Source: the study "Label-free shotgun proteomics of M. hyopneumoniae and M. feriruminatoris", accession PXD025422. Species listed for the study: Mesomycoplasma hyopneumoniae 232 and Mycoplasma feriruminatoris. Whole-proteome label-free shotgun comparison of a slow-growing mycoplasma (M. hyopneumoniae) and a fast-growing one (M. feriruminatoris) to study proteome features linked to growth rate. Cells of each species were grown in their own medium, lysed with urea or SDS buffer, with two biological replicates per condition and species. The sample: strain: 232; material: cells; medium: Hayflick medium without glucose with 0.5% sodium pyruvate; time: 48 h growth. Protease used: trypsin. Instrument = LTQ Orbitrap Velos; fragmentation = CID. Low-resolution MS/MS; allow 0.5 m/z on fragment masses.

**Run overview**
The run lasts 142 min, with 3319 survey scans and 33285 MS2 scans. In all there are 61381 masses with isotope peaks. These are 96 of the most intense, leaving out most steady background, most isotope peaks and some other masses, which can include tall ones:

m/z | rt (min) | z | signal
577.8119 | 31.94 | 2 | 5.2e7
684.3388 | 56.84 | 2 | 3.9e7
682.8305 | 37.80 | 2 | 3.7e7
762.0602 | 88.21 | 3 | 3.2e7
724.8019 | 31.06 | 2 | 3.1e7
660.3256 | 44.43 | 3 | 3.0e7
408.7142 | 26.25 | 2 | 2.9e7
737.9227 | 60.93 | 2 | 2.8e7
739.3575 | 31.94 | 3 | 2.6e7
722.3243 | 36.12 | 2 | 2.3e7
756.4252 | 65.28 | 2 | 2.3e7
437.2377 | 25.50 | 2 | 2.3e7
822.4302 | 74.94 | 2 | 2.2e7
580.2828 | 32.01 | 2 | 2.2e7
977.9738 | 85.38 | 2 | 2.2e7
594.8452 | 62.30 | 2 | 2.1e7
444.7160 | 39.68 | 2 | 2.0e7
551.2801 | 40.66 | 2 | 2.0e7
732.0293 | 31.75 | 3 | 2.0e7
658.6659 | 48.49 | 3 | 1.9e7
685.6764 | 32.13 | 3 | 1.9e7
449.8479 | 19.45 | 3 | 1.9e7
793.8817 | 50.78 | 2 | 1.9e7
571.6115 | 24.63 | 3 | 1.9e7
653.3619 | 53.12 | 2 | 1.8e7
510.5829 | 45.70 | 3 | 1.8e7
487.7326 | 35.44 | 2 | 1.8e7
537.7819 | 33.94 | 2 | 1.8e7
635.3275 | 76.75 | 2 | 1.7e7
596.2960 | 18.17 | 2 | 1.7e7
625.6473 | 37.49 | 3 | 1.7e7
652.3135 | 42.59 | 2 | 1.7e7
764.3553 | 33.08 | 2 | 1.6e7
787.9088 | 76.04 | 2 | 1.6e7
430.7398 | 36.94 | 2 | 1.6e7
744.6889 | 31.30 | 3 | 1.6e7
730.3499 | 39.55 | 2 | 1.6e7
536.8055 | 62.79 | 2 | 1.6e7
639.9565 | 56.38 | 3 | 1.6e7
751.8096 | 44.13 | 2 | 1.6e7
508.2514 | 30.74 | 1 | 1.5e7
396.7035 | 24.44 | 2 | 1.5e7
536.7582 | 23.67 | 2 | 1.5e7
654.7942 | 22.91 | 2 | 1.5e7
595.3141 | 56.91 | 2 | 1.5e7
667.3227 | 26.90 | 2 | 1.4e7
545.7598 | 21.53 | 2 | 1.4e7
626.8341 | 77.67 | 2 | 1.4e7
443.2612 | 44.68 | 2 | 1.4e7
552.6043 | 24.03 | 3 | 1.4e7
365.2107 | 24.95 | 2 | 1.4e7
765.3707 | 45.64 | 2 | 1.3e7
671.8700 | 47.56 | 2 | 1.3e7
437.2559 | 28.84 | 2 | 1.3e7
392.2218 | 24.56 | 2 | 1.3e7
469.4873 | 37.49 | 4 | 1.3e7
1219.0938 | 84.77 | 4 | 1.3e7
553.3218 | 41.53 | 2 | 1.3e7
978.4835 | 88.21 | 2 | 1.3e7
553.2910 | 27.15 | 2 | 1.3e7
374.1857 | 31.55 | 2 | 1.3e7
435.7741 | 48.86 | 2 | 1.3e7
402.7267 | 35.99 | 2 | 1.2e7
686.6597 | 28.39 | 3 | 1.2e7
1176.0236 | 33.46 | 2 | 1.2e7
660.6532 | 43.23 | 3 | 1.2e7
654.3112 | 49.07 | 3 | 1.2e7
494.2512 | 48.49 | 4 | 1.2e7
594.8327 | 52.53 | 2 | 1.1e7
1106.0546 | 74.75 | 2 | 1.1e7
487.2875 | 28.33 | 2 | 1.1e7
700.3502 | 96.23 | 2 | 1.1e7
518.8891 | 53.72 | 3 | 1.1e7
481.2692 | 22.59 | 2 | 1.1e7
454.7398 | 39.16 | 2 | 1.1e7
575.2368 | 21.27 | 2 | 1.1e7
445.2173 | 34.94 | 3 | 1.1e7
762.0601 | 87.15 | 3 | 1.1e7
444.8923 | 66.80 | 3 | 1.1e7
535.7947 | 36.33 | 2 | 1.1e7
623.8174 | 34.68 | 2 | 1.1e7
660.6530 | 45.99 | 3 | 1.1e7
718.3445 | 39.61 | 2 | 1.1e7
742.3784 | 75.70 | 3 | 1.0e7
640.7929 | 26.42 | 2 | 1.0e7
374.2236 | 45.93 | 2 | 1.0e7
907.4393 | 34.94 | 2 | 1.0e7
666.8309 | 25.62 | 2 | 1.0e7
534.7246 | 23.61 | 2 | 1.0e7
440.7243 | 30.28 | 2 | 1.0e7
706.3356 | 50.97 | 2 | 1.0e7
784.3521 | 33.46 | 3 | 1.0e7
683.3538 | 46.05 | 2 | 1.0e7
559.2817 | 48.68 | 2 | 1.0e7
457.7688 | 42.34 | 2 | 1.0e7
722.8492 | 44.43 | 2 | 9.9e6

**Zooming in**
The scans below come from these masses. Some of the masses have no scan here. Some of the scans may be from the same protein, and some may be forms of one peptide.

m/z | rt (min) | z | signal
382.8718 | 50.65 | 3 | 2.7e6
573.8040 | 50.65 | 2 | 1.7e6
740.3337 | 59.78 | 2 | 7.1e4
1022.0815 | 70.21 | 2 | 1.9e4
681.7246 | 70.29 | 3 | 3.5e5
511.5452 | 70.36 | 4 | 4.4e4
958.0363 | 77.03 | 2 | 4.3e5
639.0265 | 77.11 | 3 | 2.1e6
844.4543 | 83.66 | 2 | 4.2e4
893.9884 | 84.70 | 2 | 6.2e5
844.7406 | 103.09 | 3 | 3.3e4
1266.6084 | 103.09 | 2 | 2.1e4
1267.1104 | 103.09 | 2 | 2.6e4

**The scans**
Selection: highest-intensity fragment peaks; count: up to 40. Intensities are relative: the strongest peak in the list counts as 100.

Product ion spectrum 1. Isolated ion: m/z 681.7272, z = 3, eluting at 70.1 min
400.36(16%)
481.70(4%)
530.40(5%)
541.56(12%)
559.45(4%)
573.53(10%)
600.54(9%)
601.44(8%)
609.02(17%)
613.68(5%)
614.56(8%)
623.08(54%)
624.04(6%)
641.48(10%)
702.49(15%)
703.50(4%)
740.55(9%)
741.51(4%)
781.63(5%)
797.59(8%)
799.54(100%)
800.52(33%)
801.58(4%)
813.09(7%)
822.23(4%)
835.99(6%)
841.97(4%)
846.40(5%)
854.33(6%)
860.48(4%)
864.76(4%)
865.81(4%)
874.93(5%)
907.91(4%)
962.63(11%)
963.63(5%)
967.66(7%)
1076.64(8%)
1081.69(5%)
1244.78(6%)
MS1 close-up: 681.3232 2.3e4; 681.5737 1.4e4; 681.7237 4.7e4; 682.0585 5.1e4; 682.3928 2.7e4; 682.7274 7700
Assigned peaks:
530.40 y4
601.44 y5 +A
702.49 y6 +T
799.54 y7 +P
400.36 y7(2+)
962.63 y8 +Y
1076.64 y9 +N
641.48 b6
740.55 b7 +V
797.59 b8 +G
967.66 b10 +GL
1081.69 b11 +N
541.56 b11(2+)
1244.78 b12 +Y
623.08 b12(2+)
822.23 b16(2+)
813.09 b16-H2O(2+)
703.50 y6 M+1
741.51 b7 M+1
800.52 y7 M+1
963.63 y8 M+1
Leading candidate: KKVDAVVGGLNYPTAEILR
Confidence: confident, 99%

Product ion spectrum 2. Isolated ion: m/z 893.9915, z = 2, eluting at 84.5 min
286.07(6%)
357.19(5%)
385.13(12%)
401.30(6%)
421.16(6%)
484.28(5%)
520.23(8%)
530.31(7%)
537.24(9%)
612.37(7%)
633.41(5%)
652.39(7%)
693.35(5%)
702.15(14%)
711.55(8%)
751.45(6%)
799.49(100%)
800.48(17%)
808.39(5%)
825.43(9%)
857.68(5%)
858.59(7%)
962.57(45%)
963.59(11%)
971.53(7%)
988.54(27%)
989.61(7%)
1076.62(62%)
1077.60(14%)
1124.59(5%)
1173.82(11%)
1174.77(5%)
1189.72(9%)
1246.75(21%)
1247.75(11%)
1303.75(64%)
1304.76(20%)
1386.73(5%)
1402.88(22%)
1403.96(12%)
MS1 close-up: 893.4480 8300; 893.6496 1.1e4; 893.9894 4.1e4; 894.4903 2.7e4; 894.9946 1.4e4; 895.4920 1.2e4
Compared with scan 1, this peptide measures about 256.19 Da lighter. The peaks in common include that scan's y4, y7, y8 and y9. Shifted by that mass: that scan's b6 to 385.13 (b4 here), b7 to 484.28 (b5 here), b10 to 711.55 (b8 here), b11 to 825.43 (b9 here), b12 to 988.54 (b10 here).
Assigned peaks:
401.30 y3 +ILR
530.31 y4 +E
799.49 y7 +PTA
962.57 y8 +Y
1076.62 y9 +N
1189.72 y10 +L
1246.75 y11 +G
1303.75 y12 +G
652.39 y12(2+)
1402.88 y13 +V
702.15 y13(2+)
751.45 y14(2+) +V
286.07 b3 +VDA
385.13 b4 +V
484.28 b5 +V
711.55 b8 +GGL
825.43 b9 +N
988.54 b10 +Y
1386.73 b14
693.35 b8-H2O
808.39 b9-NH3
971.53 b10-NH3
357.19 a4
800.48 y7 M+1
963.59 y8 M+1
989.61 b10 M+1
1077.60 y9 M+1
1247.75 y11 M+1
1304.76 y12 M+1
1403.96 y13 M+1
Leading candidate: VDAVVGGLNYPTAEILR
Confidence: confident, 99%

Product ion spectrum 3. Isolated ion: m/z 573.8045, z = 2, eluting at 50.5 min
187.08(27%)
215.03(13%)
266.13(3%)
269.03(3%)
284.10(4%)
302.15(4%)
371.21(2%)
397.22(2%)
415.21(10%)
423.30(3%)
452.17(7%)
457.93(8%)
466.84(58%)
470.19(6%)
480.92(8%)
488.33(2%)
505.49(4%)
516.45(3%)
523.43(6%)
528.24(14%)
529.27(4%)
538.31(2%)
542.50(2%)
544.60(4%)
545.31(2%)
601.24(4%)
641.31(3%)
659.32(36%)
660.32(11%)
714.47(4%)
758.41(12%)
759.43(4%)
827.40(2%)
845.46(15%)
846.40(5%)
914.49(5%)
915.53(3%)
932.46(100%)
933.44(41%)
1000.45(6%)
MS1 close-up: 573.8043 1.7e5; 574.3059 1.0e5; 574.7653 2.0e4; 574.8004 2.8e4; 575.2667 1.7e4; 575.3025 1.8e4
Assigned peaks:
415.21 y3 +MHK
528.24 y4 +I
659.32 y5 +M
758.41 y6 +V
845.46 y7 +S
423.30 y7(2+)
932.46 y8 +S
466.84 y8(2+)
523.43 y9(2+) +I
215.03 b2 +TI
302.15 b3 +S
488.33 b5 +SV
1000.45 b9
266.13 y2-H2O
397.22 y3-H2O
641.31 y5-H2O
827.40 y7-H2O
914.49 y8-H2O
371.21 b4-H2O
470.19 b5-H2O
601.24 b6-H2O
714.47 b7-H2O
187.08 a2
529.27 y4 M+1
660.32 y5 M+1
759.43 y6 M+1
933.44 y8 M+1
Leading candidate: TISSVMIMHK
Confidence: confident, 99%

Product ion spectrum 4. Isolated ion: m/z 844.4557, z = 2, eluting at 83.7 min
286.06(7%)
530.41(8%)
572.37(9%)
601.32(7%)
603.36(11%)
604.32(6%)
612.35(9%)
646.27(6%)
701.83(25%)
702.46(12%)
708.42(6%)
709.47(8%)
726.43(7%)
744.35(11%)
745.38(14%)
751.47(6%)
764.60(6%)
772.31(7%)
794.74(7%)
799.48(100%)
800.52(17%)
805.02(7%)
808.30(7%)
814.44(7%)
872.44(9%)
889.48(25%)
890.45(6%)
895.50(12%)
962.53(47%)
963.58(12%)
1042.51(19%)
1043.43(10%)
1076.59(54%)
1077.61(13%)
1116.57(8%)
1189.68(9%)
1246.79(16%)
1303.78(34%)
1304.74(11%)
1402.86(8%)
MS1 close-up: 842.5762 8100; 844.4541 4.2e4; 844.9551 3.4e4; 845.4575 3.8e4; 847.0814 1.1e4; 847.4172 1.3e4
Compared with scan 2, the neutral mass is about 99.07 Da lighter. The peaks in common include scan 2's y8, y9, y10, y11, y12, y13, y13(2+) and y14(2+). Shifted by that mass: that scan's b4 to 286.06 (b3 here), b8 to 612.35 (b7 here), b9 to 726.43 (b8 here), b10 to 889.48 (b9 here).
Assigned peaks:
530.41 y4
601.32 y5 +A
702.46 y6 +T
799.48 y7 +P
962.53 y8 +Y
1076.59 y9 +N
1189.68 y10 +L
1246.79 y11 +G
1303.78 y12 +G
1402.86 y13 +V
701.83 y13(2+)
751.47 y14(2+) +V
286.06 b3 +DAV
612.35 b7
726.43 b8 +N
889.48 b9 +Y
708.42 b8-H2O
709.47 b8-NH3
872.44 b9-NH3
800.52 y7 M+1
890.45 b9 M+1
963.58 y8 M+1
1077.61 y9 M+1
1304.74 y12 M+1
Leading candidate: DAVVGGLNYPTAEILR
Confidence: confident, 99%

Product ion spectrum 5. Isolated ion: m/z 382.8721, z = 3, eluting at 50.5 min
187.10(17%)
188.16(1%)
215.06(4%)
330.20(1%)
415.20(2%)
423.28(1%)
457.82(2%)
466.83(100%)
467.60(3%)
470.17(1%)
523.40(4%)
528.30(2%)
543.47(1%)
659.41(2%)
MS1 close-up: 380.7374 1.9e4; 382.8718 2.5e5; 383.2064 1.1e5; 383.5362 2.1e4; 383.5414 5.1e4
The same neutral mass as scan 3, in a different charge state and at about the same time. The peaks in common include that scan's b2, y4, y5, y8(2+) and y9(2+).
Assigned peaks:
528.30 y4
659.41 y5 +M
466.83 y8(2+) +SSV
523.40 y9(2+) +I
215.06 b2 +TI
457.82 y8-H2O(2+)
187.10 a2
Leading candidate: TISSVMIMHK
Confidence: confident, 99%

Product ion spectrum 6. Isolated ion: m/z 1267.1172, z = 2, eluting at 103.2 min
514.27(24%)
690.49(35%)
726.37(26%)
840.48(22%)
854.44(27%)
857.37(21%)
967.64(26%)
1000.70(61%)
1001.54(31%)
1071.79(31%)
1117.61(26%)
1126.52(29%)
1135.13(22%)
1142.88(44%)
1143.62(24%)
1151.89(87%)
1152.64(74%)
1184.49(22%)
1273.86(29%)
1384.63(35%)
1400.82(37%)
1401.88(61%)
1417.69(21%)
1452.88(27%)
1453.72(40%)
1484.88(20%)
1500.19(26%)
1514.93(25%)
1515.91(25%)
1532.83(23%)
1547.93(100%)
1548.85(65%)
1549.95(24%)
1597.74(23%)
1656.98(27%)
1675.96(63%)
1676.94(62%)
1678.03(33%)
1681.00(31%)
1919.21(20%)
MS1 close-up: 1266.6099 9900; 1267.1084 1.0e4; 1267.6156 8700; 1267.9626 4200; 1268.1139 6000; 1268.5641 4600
Assigned peaks:
690.49 y6
1000.70 y8 +FY
1071.79 y9 +A
1400.82 y12 +QSN
1547.93 y13 +F
1675.96 y14 +Q
1151.89 y20(2+)
857.37 b8
1532.83 b14
1142.88 y20-H2O(2+)
726.37 b7-H2O
840.48 b8-NH3
967.64 b9-H2O
1514.93 b14-H2O
1001.54 y8 M+1
1515.91 b14-H2O M+1
1548.85 y13 M+1
1676.94 y14 M+1
Leading candidate: ETPESAEIQFQSNAFYGTMLLR selected as M+1
Confidence: possible, 55%
Also possible: ETPESAEIQFQSN[Deamidated]AFYGTMLLR - unlikely, 30%
The 1 Da shift has two readings: isotope or deamidation.

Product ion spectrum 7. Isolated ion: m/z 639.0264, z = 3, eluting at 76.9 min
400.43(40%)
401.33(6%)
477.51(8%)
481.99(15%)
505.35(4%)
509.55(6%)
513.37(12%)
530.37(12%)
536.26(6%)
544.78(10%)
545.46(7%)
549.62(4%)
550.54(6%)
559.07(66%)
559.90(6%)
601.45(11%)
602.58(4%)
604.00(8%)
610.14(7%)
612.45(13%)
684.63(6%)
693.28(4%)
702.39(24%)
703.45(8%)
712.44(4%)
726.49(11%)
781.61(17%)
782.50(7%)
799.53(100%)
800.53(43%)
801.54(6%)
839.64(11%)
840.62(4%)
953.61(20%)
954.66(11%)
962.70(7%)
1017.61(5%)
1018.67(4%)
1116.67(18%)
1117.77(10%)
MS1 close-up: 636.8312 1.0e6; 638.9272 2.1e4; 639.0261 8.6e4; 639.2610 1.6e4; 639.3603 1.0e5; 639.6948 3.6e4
Against scan 2, this peptide measures about 128.09 Da heavier. Recurring here: scan 2's y4, y7 and y8. Shifted by that mass: scan 2's b4 to 513.37 (b5 here), b5 to 612.45 (b6 here), b8 to 839.64 (b9 here), b9 to 953.61 (b10 here), b10 to 1116.67 (b11 here).
Assigned peaks:
530.37 y4
601.45 y5 +A
702.39 y6 +T
799.53 y7 +P
400.43 y7(2+)
962.70 y8 +Y
481.99 y8(2+)
513.37 b5
612.45 b6 +V
726.49 b8 +GG
839.64 b9 +L
953.61 b10 +N
477.51 b10(2+)
1116.67 b11 +Y
559.07 b11(2+)
781.61 y7-H2O
602.58 y5 M+1
703.45 y6 M+1
800.53 y7 M+1
840.62 b9 M+1
954.66 b10 M+1
1117.77 b11 M+1
Leading candidate: KVDAVVGGLNYPTAEILR
Confidence: confident, 99%

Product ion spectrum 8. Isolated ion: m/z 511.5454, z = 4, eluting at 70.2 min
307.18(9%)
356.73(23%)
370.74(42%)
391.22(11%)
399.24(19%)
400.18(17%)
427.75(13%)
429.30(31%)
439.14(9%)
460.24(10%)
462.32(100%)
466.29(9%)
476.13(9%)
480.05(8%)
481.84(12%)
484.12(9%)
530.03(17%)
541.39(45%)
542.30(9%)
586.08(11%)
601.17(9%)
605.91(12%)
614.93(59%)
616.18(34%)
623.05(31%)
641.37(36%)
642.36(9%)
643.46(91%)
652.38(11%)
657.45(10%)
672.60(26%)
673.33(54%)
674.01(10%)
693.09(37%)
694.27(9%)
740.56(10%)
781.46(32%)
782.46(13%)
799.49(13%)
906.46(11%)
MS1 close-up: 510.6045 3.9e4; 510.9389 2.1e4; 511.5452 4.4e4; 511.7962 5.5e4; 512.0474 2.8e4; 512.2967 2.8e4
Same neutral mass as scan 1, at another charge and at about the same time. The peaks in common include that scan's b6, b7, b11(2+), b12(2+), y5 and y7.
Assigned peaks:
601.17 y5
799.49 y7 +PT
652.38 y12(2+)
641.37 b6
740.56 b7 +V
370.74 b7(2+)
399.24 b8(2+) +G
427.75 b9(2+) +G
541.39 b11(2+) +LN
623.05 b12(2+) +Y
481.84 y8(2+) or b14(3+)
642.36 b6 M+1
Leading candidate: KKVDAVVGGLNYPTAEILR
Confidence: confident, 99%

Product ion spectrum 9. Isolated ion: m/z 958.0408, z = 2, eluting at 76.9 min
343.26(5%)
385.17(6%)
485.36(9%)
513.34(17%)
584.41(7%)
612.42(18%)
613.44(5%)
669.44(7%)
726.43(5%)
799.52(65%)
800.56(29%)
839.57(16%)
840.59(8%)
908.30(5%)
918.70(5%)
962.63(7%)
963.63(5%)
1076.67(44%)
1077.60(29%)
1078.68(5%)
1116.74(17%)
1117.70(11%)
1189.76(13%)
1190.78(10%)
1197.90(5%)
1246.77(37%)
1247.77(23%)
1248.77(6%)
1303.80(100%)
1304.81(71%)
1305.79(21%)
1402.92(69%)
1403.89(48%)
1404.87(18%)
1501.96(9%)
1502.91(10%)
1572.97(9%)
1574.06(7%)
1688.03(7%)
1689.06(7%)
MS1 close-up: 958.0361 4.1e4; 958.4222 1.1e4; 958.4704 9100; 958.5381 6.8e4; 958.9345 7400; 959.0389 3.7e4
The same neutral mass as scan 7, at another charge and at about the same time. Shared peaks include that scan's b5, b6, b8, b9, b11, y7 and y8.
Assigned peaks:
799.52 y7
962.63 y8 +Y
1076.67 y9 +N
1189.76 y10 +L
1246.77 y11 +G
1303.80 y12 +G
1402.92 y13 +V
1501.96 y14 +V
1572.97 y15 +A
1688.03 y16 +D
343.26 b3 +KVD
513.34 b5 +AV
612.42 b6 +V
669.44 b7 +G
726.43 b8 +G
839.57 b9 +L
1116.74 b11 +NY
485.36 a5
613.44 b6 M+1
800.56 y7 M+1
840.59 b9 M+1
963.63 y8 M+1
1077.60 y9 M+1
1117.70 b11 M+1
1190.78 y10 M+1
1247.77 y11 M+1
1304.81 y12 M+1
1403.89 y13 M+1
1502.91 y14 M+1
1574.06 y15 M+1
1689.06 y16 M+1
Leading candidate: KVDAVVGGLNYPTAEILR
Confidence: confident, 99%

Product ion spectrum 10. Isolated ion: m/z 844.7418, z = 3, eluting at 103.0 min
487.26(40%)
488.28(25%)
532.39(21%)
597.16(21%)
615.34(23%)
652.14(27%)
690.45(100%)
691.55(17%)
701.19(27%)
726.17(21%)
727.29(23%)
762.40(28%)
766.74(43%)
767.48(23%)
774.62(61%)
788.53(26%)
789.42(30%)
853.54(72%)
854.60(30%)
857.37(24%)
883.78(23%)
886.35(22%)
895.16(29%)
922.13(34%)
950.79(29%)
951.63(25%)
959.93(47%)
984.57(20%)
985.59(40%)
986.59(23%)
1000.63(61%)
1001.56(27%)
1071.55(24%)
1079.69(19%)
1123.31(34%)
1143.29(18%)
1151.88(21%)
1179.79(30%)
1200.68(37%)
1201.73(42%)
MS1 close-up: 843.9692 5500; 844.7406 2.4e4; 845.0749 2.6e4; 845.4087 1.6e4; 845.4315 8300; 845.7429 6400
Assigned peaks:
532.39 y4
690.45 y6 +GT
853.54 y7 +Y
1000.63 y8 +F
1071.55 y9 +A
701.19 y12(2+) +QSN
774.62 y13(2+) +F
895.16 y15(2+) +IQ
959.93 y16(2+) +E
1151.88 y20(2+)
615.34 b6
857.37 b8 +EI
985.59 b9 +Q
766.74 b14(2+)
922.13 b16(2+) +FY
1123.31 b20(2+)
1179.79 b21(2+) +L
950.79 b17(2+) or y16-H2O(2+)
691.55 y6 M+1
854.60 y7 M+1
986.59 b9 M+1
1001.56 y8 M+1
Leading candidate: ETPESAEIQFQSNAFYGTMLLR
Confidence: confident, 99%

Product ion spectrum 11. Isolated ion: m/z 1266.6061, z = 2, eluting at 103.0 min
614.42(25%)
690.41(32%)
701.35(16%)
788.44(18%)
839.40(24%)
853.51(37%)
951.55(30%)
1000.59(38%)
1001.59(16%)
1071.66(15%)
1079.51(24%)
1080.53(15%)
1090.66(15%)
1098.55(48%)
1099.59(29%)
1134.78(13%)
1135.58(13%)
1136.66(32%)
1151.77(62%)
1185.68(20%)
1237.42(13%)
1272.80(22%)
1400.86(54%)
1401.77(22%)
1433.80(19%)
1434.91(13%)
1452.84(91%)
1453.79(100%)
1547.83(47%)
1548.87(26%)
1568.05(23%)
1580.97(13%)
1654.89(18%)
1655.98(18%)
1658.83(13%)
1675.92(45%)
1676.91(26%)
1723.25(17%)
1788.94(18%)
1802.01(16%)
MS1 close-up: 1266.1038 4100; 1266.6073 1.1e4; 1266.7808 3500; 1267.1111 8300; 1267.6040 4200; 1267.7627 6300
The same neutral mass as scan 10, at another charge and at about the same time. The peaks in common include scan 10's y6, y7, y8, y9 and y20(2+).
Assigned peaks:
690.41 y6
853.51 y7 +Y
1000.59 y8 +F
1071.66 y9 +A
1185.68 y10 +N
1272.80 y11 +S
1400.86 y12 +Q
1547.83 y13 +F
1675.92 y14 +Q
1788.94 y15 +I
1151.77 y20(2+)
1658.83 y14-NH3
839.40 b8-H2O
1001.59 y8 M+1
1401.77 y12 M+1
1548.87 y13 M+1
1676.91 y14 M+1
Leading candidate: ETPESAEIQFQSNAFYGTMLLR
Confidence: confident, 99%

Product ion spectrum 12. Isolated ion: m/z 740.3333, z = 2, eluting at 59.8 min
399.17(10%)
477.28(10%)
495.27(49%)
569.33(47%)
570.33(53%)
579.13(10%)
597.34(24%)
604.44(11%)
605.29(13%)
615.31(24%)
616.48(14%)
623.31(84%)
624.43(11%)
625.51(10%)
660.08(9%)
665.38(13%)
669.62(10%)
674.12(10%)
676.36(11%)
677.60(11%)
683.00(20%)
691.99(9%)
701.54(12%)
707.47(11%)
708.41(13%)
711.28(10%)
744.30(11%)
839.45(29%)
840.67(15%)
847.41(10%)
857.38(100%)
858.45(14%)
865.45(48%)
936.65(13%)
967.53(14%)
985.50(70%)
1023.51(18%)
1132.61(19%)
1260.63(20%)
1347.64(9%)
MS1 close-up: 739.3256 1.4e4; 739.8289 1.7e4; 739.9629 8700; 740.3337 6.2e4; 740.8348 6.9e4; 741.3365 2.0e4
Against scan 10, the neutral mass is about 1052.55 Da lighter. Recurring here: that scan's b6, b8 and b9.
Assigned peaks:
495.27 y4
623.31 y5 +Q
865.45 y7 +EI
1023.51 y9 +SA
615.31 b6
744.30 b7 +E
857.38 b8 +I
985.50 b9 +Q
1132.61 b10 +F
1260.63 b11 +Q
1347.64 b12 +S
477.28 y4-H2O
605.29 y5-H2O
847.41 y7-H2O
597.34 b6-H2O
839.45 b8-H2O
967.53 b9-H2O
624.43 y5 M+1
858.45 b8 M+1
Leading candidate: ETPESAEIQFQSN
Confidence: confident, 99%

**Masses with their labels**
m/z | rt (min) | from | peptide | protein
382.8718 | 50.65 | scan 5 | TISSVMIMHK | pta
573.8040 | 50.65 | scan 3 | TISSVMIMHK | pta
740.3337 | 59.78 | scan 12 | ETPESAEIQFQSN | pta
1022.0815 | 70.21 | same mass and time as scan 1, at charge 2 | KKVDAVVGGLNYPTAEILR | pta
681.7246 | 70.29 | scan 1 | KKVDAVVGGLNYPTAEILR | pta
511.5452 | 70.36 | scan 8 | KKVDAVVGGLNYPTAEILR | pta
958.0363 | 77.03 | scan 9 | KVDAVVGGLNYPTAEILR | pta
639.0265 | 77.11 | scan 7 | KVDAVVGGLNYPTAEILR | pta
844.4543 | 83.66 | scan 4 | DAVVGGLNYPTAEILR | pta
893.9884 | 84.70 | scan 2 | VDAVVGGLNYPTAEILR | pta
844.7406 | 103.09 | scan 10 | ETPESAEIQFQSNAFYGTMLLR | pta
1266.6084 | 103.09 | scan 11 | ETPESAEIQFQSNAFYGTMLLR | pta
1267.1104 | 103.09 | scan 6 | ETPESAEIQFQSNAFYGTMLLR selected as M+1 (uncertain) | pta

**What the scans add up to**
- Scans 1, 2, 3, 4, 5, 6, 7, 8, 9, 10, 11 and 12: 7 peptides of Phosphate acetyltransferase (pta, Q600E9, Mesomycoplasma hyopneumoniae). These scans cover residues 86-107, 109-127 and 141-150 of its 317 residues.